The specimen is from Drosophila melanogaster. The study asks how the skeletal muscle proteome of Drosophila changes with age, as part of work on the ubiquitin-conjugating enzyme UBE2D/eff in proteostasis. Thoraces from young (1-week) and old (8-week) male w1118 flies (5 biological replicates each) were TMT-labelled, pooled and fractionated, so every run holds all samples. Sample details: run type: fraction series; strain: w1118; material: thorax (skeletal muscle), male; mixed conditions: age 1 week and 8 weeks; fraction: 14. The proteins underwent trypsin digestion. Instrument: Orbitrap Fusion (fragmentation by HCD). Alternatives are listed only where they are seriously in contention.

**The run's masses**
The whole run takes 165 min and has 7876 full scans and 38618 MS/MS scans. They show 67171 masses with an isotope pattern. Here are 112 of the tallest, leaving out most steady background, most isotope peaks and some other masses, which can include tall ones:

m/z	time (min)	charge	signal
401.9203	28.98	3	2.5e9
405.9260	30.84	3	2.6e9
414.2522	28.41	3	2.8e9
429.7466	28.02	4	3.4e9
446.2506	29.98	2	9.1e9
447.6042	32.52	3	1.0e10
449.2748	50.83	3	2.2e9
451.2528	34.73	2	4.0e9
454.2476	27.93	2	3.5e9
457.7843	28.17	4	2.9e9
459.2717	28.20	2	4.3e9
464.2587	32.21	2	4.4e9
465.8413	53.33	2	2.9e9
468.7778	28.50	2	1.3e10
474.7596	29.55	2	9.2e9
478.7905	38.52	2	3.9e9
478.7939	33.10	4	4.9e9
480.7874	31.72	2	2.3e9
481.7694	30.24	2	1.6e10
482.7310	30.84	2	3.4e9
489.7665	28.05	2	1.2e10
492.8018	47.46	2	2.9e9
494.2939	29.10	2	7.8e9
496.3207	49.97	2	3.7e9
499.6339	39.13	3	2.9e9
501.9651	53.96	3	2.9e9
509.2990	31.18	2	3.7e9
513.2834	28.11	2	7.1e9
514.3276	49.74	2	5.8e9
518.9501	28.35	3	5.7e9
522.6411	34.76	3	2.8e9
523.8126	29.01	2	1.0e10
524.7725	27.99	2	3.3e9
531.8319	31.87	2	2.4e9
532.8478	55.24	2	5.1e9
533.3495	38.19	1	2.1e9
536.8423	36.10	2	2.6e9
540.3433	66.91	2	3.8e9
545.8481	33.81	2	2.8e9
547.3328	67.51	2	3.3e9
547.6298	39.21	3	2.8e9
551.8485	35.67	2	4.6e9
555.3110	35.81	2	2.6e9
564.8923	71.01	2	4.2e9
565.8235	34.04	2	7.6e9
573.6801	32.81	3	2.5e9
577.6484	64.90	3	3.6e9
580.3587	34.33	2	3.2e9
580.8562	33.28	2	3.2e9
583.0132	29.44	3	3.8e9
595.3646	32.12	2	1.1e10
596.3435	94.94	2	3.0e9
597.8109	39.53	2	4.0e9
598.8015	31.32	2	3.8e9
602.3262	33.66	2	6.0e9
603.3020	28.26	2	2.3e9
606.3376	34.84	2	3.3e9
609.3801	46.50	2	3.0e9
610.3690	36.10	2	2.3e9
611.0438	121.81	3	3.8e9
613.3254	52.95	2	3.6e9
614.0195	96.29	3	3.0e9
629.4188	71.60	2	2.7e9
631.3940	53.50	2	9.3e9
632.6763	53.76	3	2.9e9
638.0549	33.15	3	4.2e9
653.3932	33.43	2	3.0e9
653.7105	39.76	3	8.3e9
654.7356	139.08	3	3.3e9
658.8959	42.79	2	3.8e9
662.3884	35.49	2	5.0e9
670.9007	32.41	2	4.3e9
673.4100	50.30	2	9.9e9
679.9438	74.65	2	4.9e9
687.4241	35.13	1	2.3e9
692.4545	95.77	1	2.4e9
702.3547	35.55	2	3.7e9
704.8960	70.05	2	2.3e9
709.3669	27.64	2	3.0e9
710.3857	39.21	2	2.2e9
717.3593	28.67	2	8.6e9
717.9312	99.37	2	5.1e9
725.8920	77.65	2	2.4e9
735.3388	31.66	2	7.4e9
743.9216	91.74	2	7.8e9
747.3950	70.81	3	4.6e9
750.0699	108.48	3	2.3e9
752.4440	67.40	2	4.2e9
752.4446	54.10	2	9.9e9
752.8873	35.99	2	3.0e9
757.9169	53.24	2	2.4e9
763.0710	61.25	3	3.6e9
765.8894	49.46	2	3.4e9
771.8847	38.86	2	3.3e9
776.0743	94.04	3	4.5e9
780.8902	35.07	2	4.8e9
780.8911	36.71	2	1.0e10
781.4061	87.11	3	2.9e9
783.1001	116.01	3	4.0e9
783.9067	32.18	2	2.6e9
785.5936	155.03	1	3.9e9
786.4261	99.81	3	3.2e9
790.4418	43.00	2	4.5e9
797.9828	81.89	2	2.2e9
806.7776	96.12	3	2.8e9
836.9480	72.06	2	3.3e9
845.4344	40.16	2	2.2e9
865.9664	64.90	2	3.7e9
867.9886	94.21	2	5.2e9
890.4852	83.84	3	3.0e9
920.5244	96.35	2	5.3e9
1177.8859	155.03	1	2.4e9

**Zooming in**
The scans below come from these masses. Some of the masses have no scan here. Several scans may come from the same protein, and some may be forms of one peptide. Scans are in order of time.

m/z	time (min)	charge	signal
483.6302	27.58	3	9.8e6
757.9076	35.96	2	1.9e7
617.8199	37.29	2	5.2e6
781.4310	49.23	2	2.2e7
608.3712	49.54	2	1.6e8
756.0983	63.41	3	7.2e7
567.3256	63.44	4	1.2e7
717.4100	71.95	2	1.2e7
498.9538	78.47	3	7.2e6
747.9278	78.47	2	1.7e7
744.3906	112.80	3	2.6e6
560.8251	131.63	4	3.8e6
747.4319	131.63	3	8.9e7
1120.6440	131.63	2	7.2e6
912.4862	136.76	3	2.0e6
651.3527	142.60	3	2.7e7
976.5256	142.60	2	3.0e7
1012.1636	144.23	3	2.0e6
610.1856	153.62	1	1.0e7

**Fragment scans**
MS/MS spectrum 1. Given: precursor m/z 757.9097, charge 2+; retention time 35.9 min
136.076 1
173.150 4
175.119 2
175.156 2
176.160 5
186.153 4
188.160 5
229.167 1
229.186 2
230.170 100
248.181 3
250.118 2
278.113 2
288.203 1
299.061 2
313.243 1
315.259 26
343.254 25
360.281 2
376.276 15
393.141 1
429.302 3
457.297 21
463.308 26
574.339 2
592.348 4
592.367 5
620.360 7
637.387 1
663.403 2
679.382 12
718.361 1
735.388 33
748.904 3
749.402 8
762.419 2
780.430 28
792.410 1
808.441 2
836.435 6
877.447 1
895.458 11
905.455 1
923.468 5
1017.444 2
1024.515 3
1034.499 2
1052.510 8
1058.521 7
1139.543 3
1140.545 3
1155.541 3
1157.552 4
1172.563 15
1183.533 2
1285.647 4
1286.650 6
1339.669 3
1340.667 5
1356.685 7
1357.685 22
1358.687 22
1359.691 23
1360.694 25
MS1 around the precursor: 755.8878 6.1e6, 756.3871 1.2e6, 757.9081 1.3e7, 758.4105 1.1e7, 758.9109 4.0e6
Likeliest peptide: [TMT6plex]-INYDTSESK[TMT6plex] (confidence 99%)
Source protein: U1 small nuclear ribonucleoprotein 70 kDa (snRNP-U1-70K, P17133)
Explained peaks: Y immonium at 136.08 | cleaved tag at 230.17 | int NY-28 at 250.12 | int NY at 278.11 | a(1) at 315.26 | b(1) at 343.25 | y(1) at 376.28 | int NYD at 393.14 | a(2) at 429.30 | b(2) at 457.30 | y(2) at 463.31 | y(3)-18 at 574.34 | y(3) at 592.35 | a(3) at 592.37 | b(3) at 620.36 | y(4) at 679.38 | b(4)-17 at 718.36 | b(4) at 735.39 | precursor-18(2+) at 748.90 | precursor-17(2+) at 749.40 | y(5)-18 at 762.42 | y(5) at 780.43 | a(5) at 808.44 | b(5) at 836.44 | y(6)-18 at 877.45 | y(6) at 895.46 | b(6)-18 at 905.46 | b(6) at 923.47 | a(7) at 1024.52 | b(7)-18 at 1034.50 | b(7) at 1052.51 | y(7) at 1058.52 | b(8) at 1139.54 | b(8) 13C at 1140.55 | y(8)-17 at 1155.54 | y(8) at 1172.56

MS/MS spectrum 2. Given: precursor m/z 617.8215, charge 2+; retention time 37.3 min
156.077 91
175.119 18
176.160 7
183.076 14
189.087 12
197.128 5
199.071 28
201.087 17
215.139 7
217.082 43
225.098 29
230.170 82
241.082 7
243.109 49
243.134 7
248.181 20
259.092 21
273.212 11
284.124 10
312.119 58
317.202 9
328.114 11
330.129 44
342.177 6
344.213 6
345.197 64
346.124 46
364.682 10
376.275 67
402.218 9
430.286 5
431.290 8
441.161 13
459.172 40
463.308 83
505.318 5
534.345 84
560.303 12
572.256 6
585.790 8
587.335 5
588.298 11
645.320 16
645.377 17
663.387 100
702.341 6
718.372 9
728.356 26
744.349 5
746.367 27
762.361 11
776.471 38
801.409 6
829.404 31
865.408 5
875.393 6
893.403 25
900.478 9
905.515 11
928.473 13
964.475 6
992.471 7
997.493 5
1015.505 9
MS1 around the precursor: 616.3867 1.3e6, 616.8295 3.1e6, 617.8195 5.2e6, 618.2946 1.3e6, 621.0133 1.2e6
Likeliest peptide: [Acetyl]-ASEEIEASK[TMT6plex] (confidence 98%)
Source protein: Solute carrier organic anion transporter family member (Oatp58Db-RA, C4XVL1)
Explained peaks: b(2)-18 at 183.08 | int SE-28 at 189.09 | int SE-18 at 199.07 | b(2) at 201.09 | int EI-28 at 215.14 | int SE at 217.08 | cleaved tag at 230.17 | int EE-18 at 241.08 | int EI at 243.13 | int EE at 259.09 | b(3)-18 at 312.12 | int SEE-18 at 328.11 | b(3) at 330.13 | int SEE at 346.12 | y(1) at 376.28 | b(4)-18 at 441.16 | b(4) at 459.17 | y(2) at 463.31 | y(3) at 534.35 | b(5) at 572.26 | y(4)-18 at 645.38 | y(4) at 663.39 | y(5) at 776.47 | y(6) at 905.52

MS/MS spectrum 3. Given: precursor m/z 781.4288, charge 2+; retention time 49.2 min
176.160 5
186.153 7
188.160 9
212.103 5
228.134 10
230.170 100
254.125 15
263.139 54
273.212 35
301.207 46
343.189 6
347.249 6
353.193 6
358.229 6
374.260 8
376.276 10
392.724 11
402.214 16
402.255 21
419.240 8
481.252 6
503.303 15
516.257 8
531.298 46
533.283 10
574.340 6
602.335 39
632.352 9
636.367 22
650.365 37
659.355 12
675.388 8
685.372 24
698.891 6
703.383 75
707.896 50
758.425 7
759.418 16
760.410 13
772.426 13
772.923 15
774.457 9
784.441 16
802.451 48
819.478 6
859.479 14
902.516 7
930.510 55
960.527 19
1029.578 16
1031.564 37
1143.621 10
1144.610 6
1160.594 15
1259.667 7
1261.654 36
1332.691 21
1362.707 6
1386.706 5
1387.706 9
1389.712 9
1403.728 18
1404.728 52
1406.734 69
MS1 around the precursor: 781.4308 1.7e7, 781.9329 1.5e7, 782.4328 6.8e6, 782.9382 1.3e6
Likeliest peptide: unknown

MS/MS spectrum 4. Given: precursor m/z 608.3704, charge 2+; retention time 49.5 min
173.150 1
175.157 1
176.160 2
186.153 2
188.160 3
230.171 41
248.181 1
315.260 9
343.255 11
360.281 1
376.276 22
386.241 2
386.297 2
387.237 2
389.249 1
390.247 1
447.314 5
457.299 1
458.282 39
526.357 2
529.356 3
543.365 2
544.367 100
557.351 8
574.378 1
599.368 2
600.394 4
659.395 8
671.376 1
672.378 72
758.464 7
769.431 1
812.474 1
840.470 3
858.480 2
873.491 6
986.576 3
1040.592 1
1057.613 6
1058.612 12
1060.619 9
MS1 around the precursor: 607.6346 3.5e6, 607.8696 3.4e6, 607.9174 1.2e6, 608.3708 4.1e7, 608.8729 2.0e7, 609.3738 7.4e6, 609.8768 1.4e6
Likeliest peptide: [TMT6plex]-LDVDPAK[TMT6plex] (confidence 99%)
Source protein: Acetyl-CoA acetyltransferase 1, isoform A (Acat1, Q9W3N9)
Explained peaks: cleaved tag at 230.17 | a(1) at 315.26 | b(1) at 343.26 | y(1) at 376.28 | y(2) at 447.31 | b(2) at 458.28 | y(3)-18 at 526.36 | a(3) at 529.36 | y(3) at 544.37 | b(3) at 557.35 | precursor-18(2+) at 599.37 | y(4) at 659.40 | b(4) at 672.38 | y(5) at 758.46 | b(5) at 769.43 | a(6) at 812.47 | b(6) at 840.47 | y(6) at 873.49

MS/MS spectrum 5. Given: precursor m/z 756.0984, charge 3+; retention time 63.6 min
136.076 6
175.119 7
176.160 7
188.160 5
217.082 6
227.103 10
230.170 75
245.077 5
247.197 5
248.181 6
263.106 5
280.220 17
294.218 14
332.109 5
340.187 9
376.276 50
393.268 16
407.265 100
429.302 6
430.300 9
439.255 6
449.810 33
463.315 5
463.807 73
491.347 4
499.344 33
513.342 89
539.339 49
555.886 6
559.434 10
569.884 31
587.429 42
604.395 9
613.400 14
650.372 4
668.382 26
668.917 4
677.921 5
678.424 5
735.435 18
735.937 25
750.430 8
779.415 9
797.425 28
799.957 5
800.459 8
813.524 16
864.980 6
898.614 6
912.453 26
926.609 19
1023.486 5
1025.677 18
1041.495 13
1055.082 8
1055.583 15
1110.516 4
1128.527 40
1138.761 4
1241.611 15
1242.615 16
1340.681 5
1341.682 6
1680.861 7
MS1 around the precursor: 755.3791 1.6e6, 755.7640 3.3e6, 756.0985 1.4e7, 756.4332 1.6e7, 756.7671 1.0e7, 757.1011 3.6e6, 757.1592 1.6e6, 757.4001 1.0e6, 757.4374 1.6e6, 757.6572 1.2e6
Likeliest peptide: [TMT6plex]-K[TMT6plex]PEIVISEDEEYK[TMT6plex] (confidence 99%)
Source protein: Acetyl-CoA acetyltransferase 1, isoform A (Acat1, Q9W3N9)
Explained peaks: Y immonium at 136.08 | int SE at 217.08 | int PE at 227.10 | cleaved tag at 230.17 | int ED at 245.08 | b(1)(2+) at 294.22 | int SED at 332.11 | int PEI at 340.19 | y(1) at 376.28 | b(3)(2+) at 407.27 | int PEIV at 439.26 | b(4)(2+) at 463.81 | b(5)(2+) at 513.34 | y(2) at 539.34 | a(1) at 559.43 | b(6)(2+) at 569.88 | b(1) at 587.43 | b(7)-18(2+) at 604.40 | b(7)(2+) at 613.40 | y(3)-18 at 650.37 | y(3) at 668.38 | b(8)-18(2+) at 668.92 | b(8)(2+) at 677.92 | b(8)(2+) 13C at 678.42 | b(9)(2+) at 735.44 | b(9)(2+) 13C at 735.94 | precursor-17(3+) at 750.43 | y(4)-18 at 779.42 | y(4) at 797.43 | b(10)(2+) at 799.96 | b(10)(2+) 13C at 800.46 | b(3) at 813.52 | a(4) at 898.61 | y(5) at 912.45 | b(4) at 926.61 | y(6)-18 at 1023.49 | b(5) at 1025.68 | y(6) at 1041.50 | y(7)-18 at 1110.52 | y(7) at 1128.53 | b(6) at 1138.76 | y(8) at 1241.61 | y(8) 13C at 1242.62 | y(9) at 1340.68 | y(9) 13C at 1341.68

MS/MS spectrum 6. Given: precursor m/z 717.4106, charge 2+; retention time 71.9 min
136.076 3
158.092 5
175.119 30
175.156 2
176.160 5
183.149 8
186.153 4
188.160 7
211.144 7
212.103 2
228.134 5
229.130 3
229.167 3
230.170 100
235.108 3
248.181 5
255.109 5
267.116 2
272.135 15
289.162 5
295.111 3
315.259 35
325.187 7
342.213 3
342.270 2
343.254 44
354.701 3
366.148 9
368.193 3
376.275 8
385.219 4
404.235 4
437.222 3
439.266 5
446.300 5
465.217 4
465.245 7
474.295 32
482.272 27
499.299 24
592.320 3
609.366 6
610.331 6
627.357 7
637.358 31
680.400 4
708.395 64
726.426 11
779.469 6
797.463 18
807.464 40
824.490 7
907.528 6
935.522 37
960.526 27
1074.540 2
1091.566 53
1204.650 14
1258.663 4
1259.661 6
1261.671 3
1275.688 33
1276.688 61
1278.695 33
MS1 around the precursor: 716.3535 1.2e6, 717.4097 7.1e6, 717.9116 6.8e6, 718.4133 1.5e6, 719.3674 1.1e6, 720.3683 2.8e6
Likeliest peptide: [TMT6plex]-IMYAVQPLNR (confidence 99%)
Source protein: Uncharacterized protein, isoform C (Dmel\CG9784, M9PHS8)
Explained peaks: Y immonium at 136.08 | y(1)-17 at 158.09 | y(1) at 175.12 | int PL-28 at 183.15 | int PL at 211.14 | int VQ at 228.13 | cleaved tag at 230.17 | int YA at 235.11 | int MY-28 at 267.12 | y(2)-17 at 272.14 | y(2) at 289.16 | int MY at 295.11 | a(1) at 315.26 | int VQP at 325.19 | b(1) at 343.25 | int MYA at 366.15 | y(3)-17 at 385.22 | a(2) at 446.30 | int MYAV at 465.22 | b(2) at 474.30 | y(4)-17 at 482.27 | y(4) at 499.30 | a(3) at 609.37 | y(5)-17 at 610.33 | y(5) at 627.36 | b(3) at 637.36 | a(4) at 680.40 | b(4) at 708.40 | y(6) at 726.43 | a(5) at 779.47 | y(7) at 797.46 | b(5) at 807.46 | a(6) at 907.53 | b(6) at 935.52 | y(8) at 960.53 | y(9)-17 at 1074.54 | y(9) at 1091.57

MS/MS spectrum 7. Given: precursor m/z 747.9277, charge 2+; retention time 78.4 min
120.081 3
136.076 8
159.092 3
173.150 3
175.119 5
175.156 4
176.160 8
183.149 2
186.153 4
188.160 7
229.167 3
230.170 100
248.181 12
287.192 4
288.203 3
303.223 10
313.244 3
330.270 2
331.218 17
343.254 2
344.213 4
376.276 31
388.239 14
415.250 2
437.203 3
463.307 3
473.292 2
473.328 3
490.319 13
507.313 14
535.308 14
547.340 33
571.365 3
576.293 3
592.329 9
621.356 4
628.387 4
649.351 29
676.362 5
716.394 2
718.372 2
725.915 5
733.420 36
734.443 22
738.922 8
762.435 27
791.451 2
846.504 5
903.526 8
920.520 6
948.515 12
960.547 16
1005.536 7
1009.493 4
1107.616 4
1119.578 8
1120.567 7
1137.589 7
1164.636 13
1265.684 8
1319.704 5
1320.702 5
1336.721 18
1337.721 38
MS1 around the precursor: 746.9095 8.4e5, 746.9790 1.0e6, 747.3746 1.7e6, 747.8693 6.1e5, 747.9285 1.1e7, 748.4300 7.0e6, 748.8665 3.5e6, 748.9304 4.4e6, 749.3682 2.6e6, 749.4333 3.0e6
Likeliest peptide: [TMT6plex]-TGFGGIWGNK[TMT6plex] (confidence 99%)
Source protein: Uncharacterized protein, isoform C (Dmel\CG9784, M9PHS8)
Explained peaks: F immonium at 120.08 | W immonium at 159.09 | cleaved tag at 230.17 | a(1) at 303.22 | b(1) at 331.22 | y(1) at 376.28 | b(2) at 388.24 | y(2)-17 at 473.29 | y(2) at 490.32 | a(3) at 507.31 | b(3) at 535.31 | y(3) at 547.34 | b(4) at 592.33 | a(5) at 621.36 | b(5) at 649.35 | y(4)-17 at 716.39 | y(4) at 733.42 | a(6) at 734.44 | precursor-18(2+) at 738.92 | b(6) at 762.44 | y(5) at 846.50 | y(6) at 903.53 | a(7) at 920.52 | b(7) at 948.52 | y(7) at 960.55 | b(8) at 1005.54 | y(8) at 1107.62 | b(9) at 1119.58 | y(9) at 1164.64

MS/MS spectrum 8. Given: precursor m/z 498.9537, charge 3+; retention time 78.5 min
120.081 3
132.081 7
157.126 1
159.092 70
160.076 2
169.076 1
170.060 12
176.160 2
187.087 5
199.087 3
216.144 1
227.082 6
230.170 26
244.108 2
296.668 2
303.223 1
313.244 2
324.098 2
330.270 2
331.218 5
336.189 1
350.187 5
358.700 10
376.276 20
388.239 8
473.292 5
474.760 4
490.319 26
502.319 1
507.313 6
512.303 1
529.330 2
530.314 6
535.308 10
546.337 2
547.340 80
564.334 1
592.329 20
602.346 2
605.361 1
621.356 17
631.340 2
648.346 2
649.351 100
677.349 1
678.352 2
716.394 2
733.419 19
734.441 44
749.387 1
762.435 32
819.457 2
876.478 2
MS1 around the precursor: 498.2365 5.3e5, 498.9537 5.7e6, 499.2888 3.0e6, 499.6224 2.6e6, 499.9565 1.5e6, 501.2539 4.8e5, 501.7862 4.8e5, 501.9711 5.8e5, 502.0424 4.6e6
Same neutral mass as scan 7, in a different charge state and at about the same time. Shared peaks include scan 7's b(3), b(4), b(5), b(6), y(1), y(2), y(3) and y(4).
Likeliest peptide: [TMT6plex]-TGFGGIWGNK[TMT6plex] (confidence 99%)
Source protein: Uncharacterized protein, isoform C (Dmel\CG9784, M9PHS8)
Explained peaks: F immonium at 120.08 | W immonium at 159.09 | cleaved tag at 230.17 | int WG at 244.11 | a(1) at 303.22 | b(1) at 331.22 | y(4)-17(2+) at 358.70 | y(1) at 376.28 | b(2) at 388.24 | y(2)-17 at 473.29 | y(2) at 490.32 | a(3) at 507.31 | y(3)-18 at 529.33 | y(3)-17 at 530.31 | b(3) at 535.31 | y(3) at 547.34 | a(4) at 564.33 | b(4) at 592.33 | a(5) at 621.36 | b(5)-18 at 631.34 | b(5) at 649.35 | y(4)-17 at 716.39 | y(4) at 733.42 | a(6) at 734.44 | b(6) at 762.44

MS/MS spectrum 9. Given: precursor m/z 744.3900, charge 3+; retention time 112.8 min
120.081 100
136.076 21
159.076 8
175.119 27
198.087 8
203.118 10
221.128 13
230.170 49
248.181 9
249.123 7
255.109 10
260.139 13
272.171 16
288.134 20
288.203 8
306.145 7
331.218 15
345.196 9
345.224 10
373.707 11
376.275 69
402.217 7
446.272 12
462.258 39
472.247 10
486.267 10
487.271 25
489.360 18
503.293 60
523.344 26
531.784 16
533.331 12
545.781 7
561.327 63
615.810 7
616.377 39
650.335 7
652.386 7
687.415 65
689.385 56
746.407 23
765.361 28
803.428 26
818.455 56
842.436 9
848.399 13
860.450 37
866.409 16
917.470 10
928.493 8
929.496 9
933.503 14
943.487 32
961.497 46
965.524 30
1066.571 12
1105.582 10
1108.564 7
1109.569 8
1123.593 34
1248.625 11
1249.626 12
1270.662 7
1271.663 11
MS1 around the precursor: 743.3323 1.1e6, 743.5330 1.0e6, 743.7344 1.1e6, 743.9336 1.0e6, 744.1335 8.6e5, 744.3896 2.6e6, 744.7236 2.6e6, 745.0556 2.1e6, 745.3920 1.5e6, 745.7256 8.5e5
Likeliest peptide: [TMT6plex]-TMVQGGGTFGTFMAIGTGIR (confidence 99%)
Source protein: Reactive oxygen species modulator 1 (Dmel\CG6878, Q9VUM2)
Explained peaks: F immonium at 120.08 | int GT at 159.08 | y(1) at 175.12 | int TF-28 at 221.13 | cleaved tag at 230.17 | int TF at 249.12 | int GTF-18 at 288.13 | y(2) at 288.20 | int GTF at 306.15 | b(1) at 331.22 | y(3) at 345.22 | y(4) at 446.27 | b(2) at 462.26 | y(5)-17 at 486.27 | y(5) at 503.29 | a(3) at 533.33 | b(3) at 561.33 | y(6) at 616.38 | y(7) at 687.42 | b(4) at 689.39 | b(5) at 746.41 | b(6) at 803.43 | y(8) at 818.46 | b(7)-18 at 842.44 | b(7) at 860.45 | a(8) at 933.50 | b(8)-18 at 943.49 | b(8) at 961.50 | y(9) at 965.52 | y(10) at 1066.57 | y(11)-18 at 1105.58 | b(9) at 1108.56 | b(9) 13C at 1109.57 | y(11) at 1123.59 | b(11)-18 at 1248.63 | b(11)-18 13C at 1249.63 | y(12) at 1270.66 | y(12) 13C at 1271.66

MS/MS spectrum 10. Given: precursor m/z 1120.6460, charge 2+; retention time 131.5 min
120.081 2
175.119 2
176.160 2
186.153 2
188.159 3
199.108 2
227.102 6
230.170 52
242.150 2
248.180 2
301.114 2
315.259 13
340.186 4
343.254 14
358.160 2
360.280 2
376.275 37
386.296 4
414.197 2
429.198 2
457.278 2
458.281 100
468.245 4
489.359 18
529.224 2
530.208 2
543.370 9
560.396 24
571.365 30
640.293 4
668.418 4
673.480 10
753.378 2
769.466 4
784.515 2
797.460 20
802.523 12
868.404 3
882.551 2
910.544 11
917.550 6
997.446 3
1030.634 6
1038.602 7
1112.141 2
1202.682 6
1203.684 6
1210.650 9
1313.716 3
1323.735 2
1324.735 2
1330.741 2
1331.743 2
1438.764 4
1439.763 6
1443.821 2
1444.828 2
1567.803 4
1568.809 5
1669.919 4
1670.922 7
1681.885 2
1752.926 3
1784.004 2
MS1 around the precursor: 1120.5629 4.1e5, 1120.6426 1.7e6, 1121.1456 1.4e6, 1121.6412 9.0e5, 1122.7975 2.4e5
Likeliest peptide: [TMT6plex]-IDLPELQGDIDEIAIK[TMT6plex] (confidence 99%)
Source protein: Inosine triphosphate pyrophosphatase (CG8891, Q9VMW7)
Explained peaks: int PE-28 at 199.11 | int PE at 227.10 | cleaved tag at 230.17 | int LQ at 242.15 | int QGD at 301.11 | a(1) at 315.26 | int LPE at 340.19 | b(1) at 343.25 | int IDE at 358.16 | y(1) at 376.28 | int LQGD at 414.20 | int DEIA at 429.20 | b(2) at 458.28 | int PELQ at 468.25 | y(2) at 489.36 | a(3) at 543.37 | y(3) at 560.40 | b(3) at 571.37 | int PELQGD at 640.29 | b(4) at 668.42 | y(4) at 673.48 | a(5) at 769.47 | y(5)-18 at 784.52 | b(5) at 797.46 | y(5) at 802.52 | a(6) at 882.55 | b(6) at 910.54 | y(6) at 917.55 | y(7) at 1030.63 | b(7) at 1038.60 | y(9) at 1202.68 | y(9) 13C at 1203.68 | b(9) at 1210.65 | y(10)-17 at 1313.72 | b(10) at 1323.74 | b(10) 13C at 1324.74 | y(10) at 1330.74 | y(10) 13C at 1331.74 | b(11) at 1438.76 | b(11) 13C at 1439.76 | y(11) at 1443.82 | y(11) 13C at 1444.83 | b(12) at 1567.80 | b(12) 13C at 1568.81 | y(13) at 1669.92 | y(13) 13C at 1670.92

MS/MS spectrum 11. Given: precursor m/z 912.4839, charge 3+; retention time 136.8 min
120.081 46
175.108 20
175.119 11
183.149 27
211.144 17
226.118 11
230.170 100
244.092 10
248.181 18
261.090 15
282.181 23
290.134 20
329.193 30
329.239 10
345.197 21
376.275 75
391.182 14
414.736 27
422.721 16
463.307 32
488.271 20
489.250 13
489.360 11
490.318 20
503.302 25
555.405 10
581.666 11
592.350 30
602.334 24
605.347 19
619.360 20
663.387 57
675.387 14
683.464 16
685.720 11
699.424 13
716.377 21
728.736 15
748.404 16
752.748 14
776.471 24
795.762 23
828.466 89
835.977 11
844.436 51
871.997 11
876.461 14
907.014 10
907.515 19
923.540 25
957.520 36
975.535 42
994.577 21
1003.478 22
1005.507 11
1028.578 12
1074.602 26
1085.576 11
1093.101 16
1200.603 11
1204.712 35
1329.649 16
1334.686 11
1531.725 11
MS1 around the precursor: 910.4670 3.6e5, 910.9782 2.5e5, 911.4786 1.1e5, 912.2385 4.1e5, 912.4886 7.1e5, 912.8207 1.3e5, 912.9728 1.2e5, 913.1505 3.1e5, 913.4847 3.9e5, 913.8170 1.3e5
Likeliest peptide: [TMT6plex]-DSGLNQLQDEMAPIAFIAESK[TMT6plex] (confidence 99%)
Source protein: Transient receptor potential cation channel protein painless (pain, Q9W0Y6)
Explained peaks: F immonium at 120.08 | cleaved tag at 230.17 | int API at 282.18 | b(1) at 345.20 | y(1) at 376.28 | y(2) at 463.31 | b(3) at 489.25 | y(3) at 592.35 | b(4) at 602.33 | y(4) at 663.39 | b(5) at 716.38 | y(5) at 776.47 | b(6) at 844.44 | y(6) at 923.54 | b(7) at 957.52 | y(7) at 994.58 | b(8) at 1085.58 | b(9) at 1200.60 | y(9) at 1204.71 | b(10) at 1329.65 | b(12) at 1531.73

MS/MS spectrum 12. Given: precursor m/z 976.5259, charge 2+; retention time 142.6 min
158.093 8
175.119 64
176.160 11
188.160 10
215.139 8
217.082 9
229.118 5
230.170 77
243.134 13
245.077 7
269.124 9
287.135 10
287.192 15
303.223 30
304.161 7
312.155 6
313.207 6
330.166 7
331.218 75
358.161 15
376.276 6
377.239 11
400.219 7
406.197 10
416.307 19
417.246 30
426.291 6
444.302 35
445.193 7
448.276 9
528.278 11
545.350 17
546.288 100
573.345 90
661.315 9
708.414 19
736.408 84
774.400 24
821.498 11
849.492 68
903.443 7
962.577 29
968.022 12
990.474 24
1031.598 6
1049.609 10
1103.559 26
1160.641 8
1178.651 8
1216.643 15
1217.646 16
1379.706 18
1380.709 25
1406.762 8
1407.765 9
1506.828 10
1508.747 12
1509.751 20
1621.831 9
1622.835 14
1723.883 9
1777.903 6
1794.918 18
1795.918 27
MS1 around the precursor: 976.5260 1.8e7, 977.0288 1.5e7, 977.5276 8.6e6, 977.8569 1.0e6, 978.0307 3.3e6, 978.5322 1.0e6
Likeliest peptide: [TMT6plex]-TIEYIISELDELER (confidence 99%)
Source protein: V-type proton ATPase subunit D 2 (Vha36-3, Q9NEF6)
Explained peaks: y(1)-17 at 158.09 | y(1) at 175.12 | int IE-28 at 215.14 | int SE at 217.08 | int LD at 229.12 | cleaved tag at 230.17 | int IE at 243.13 | int DE at 245.08 | y(2)-17 at 287.14 | a(1) at 303.22 | y(2) at 304.16 | int ISE-18 at 312.16 | int ISE at 330.17 | b(1) at 331.22 | int ELD at 358.16 | y(3)-17 at 400.22 | int IEY at 406.20 | a(2) at 416.31 | y(3) at 417.25 | b(2)-18 at 426.29 | b(2) at 444.30 | int SELD at 445.19 | y(4)-18 at 528.28 | a(3) at 545.35 | y(4) at 546.29 | b(3) at 573.35 | y(5) at 661.32 | a(4) at 708.41 | b(4) at 736.41 | y(6) at 774.40 | a(5) at 821.50 | b(5) at 849.49 | y(7) at 903.44 | b(6) at 962.58 | y(8) at 990.47 | b(7)-18 at 1031.60 | b(7) at 1049.61 | y(9) at 1103.56 | b(8)-18 at 1160.64 | b(8) at 1178.65 | y(10) at 1216.64 | y(10) 13C at 1217.65 | y(11) at 1379.71 | y(11) 13C at 1380.71 | b(10) at 1406.76 | b(10) 13C at 1407.77 | y(12) at 1508.75 | y(12) 13C at 1509.75 | y(13) at 1621.83 | y(13) 13C at 1622.84

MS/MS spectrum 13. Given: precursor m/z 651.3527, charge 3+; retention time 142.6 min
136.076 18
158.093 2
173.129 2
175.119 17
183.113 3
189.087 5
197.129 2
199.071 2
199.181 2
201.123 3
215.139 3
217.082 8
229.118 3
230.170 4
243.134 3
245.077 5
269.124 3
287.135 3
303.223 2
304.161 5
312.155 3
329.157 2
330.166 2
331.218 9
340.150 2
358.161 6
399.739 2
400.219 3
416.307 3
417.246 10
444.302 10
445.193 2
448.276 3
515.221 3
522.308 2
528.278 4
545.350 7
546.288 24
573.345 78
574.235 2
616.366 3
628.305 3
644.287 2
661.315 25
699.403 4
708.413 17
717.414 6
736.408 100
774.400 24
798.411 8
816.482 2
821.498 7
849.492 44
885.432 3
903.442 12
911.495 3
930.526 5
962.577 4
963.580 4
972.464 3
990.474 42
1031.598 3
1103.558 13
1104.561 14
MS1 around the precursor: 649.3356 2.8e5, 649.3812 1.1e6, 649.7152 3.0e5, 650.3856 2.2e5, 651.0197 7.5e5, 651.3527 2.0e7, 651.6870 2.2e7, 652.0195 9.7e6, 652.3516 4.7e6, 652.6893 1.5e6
The same neutral mass as scan 12, at another charge and at about the same time. Shared peaks include scan 12's y(2), y(3), y(4), y(5), y(6), y(7), y(8) and y(9).
Likeliest peptide: [TMT6plex]-TIEYIISELDELER (confidence 99%)
Source protein: V-type proton ATPase subunit D 2 (Vha36-3, Q9NEF6)
Explained peaks: Y immonium at 136.08 | y(1)-17 at 158.09 | int IS-28 at 173.13 | y(1) at 175.12 | int IS-18 at 183.11 | int SE-28 at 189.09 | int SE-18 at 199.07 | int IS at 201.12 | int IE-28 at 215.14 | int SE at 217.08 | int LD at 229.12 | cleaved tag at 230.17 | int IE at 243.13 | int DE at 245.08 | y(2)-17 at 287.14 | a(1) at 303.22 | y(2) at 304.16 | int ISE-18 at 312.16 | int ISE at 330.17 | b(1) at 331.22 | int ELD-18 at 340.15 | int ELD at 358.16 | y(3)-17 at 400.22 | a(2) at 416.31 | y(3) at 417.25 | b(2) at 444.30 | int SELD at 445.19 | y(4)-18 at 528.28 | a(3) at 545.35 | y(4) at 546.29 | b(3) at 573.35 | y(5)-17 at 644.29 | y(5) at 661.32 | a(4) at 708.41 | b(4) at 736.41 | y(6) at 774.40 | a(5) at 821.50 | b(5) at 849.49 | y(7)-18 at 885.43 | y(7) at 903.44 | b(6) at 962.58 | b(6) 13C at 963.58 | y(8)-18 at 972.46 | y(8) at 990.47 | b(7)-18 at 1031.60 | y(9) at 1103.56 | y(9) 13C at 1104.56

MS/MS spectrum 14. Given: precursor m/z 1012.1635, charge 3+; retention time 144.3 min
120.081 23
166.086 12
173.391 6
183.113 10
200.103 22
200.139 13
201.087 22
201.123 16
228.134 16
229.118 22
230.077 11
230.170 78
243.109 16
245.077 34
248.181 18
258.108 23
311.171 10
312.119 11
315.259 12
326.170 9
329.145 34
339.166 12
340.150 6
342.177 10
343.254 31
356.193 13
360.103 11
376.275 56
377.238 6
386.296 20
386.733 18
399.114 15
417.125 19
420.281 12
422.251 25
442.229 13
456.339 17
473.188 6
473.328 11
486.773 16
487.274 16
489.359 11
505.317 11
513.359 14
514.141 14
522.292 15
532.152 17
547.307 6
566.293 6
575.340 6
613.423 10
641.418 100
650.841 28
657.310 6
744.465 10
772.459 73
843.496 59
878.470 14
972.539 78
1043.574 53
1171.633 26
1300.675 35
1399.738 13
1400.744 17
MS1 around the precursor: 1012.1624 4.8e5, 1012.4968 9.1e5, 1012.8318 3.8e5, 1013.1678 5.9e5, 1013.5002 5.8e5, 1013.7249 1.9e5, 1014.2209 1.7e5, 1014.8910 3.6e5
Likeliest peptide: [TMT6plex]-LLGQMAEAQEVQNILDEDGDEDLLF (confidence 99%)
Source protein: V-type proton ATPase subunit D 2 (Vha36-3, Q9NEF6)
Explained peaks: F immonium at 120.08 | y(1) at 166.09 | cleaved tag at 230.17 | a(1) at 315.26 | int EAQ at 329.15 | int VQN at 342.18 | b(1) at 343.25 | int QNI at 356.19 | int DED at 360.10 | int DEDG at 417.13 | b(2) at 456.34 | int LDED at 473.19 | b(3) at 513.36 | a(4) at 613.42 | b(4) at 641.42 | a(5) at 744.47 | b(5) at 772.46 | b(6) at 843.50 | b(7) at 972.54 | b(8) at 1043.57 | b(9) at 1171.63 | b(10) at 1300.68 | b(11) at 1399.74 | b(11) 13C at 1400.74

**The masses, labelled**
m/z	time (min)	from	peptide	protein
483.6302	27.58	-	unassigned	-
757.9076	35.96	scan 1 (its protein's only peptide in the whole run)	[TMT6plex]-INYDTSESK[TMT6plex]	snRNP-U1-70K (rests on one peptide)
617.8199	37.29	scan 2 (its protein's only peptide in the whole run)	[Acetyl]-ASEEIEASK[TMT6plex]	Oatp58Db-RA (rests on one peptide)
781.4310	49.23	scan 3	unassigned	-
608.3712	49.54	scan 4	[TMT6plex]-LDVDPAK[TMT6plex]	Acat1
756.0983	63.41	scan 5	[TMT6plex]-K[TMT6plex]PEIVISEDEEYK[TMT6plex]	Acat1
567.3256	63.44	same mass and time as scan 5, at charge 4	[TMT6plex]-K[TMT6plex]PEIVISEDEEYK[TMT6plex]	Acat1
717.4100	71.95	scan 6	[TMT6plex]-IMYAVQPLNR	Uncharacterized protein, isoform C (M9PHS8)
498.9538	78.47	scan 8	[TMT6plex]-TGFGGIWGNK[TMT6plex]	Uncharacterized protein, isoform C (M9PHS8)
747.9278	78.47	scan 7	[TMT6plex]-TGFGGIWGNK[TMT6plex]	Uncharacterized protein, isoform C (M9PHS8)
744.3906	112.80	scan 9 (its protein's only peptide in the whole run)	[TMT6plex]-TMVQGGGTFGTFMAIGTGIR	Reactive oxygen species modulator 1 (Q9VUM2) (rests on one peptide)
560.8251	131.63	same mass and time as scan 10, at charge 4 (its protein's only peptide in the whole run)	[TMT6plex]-IDLPELQGDIDEIAIK[TMT6plex]	CG8891 (rests on one peptide)
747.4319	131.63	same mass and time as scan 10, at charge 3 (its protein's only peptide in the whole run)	[TMT6plex]-IDLPELQGDIDEIAIK[TMT6plex]	CG8891 (rests on one peptide)
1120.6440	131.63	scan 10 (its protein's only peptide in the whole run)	[TMT6plex]-IDLPELQGDIDEIAIK[TMT6plex]	CG8891 (rests on one peptide)
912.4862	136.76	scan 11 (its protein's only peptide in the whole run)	[TMT6plex]-DSGLNQLQDEMAPIAFIAESK[TMT6plex]	pain (rests on one peptide)
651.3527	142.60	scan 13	[TMT6plex]-TIEYIISELDELER	Vha36-3
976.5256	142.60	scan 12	[TMT6plex]-TIEYIISELDELER	Vha36-3
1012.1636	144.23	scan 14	[TMT6plex]-LLGQMAEAQEVQNILDEDGDEDLLF	Vha36-3
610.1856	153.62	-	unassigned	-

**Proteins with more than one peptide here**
- Scans 4 and 5: 2 peptides of Acetyl-CoA acetyltransferase 1, isoform A (Acat1, Q9W3N9). These scans cover residues 228-240 and 350-356 of its 410 residues.
- Scans 6, 7 and 8: 2 peptides of Uncharacterized protein, isoform C (Dmel\CG9784, M9PHS8). These scans cover residues 148-157 and 299-308 of its 519 residues.
- Scans 12, 13 and 14: 2 peptides of V-type proton ATPase subunit D 2 (Vha36-3, Q9NEF6). These scans cover residues 183-196 and 225-249 of its 249 residues.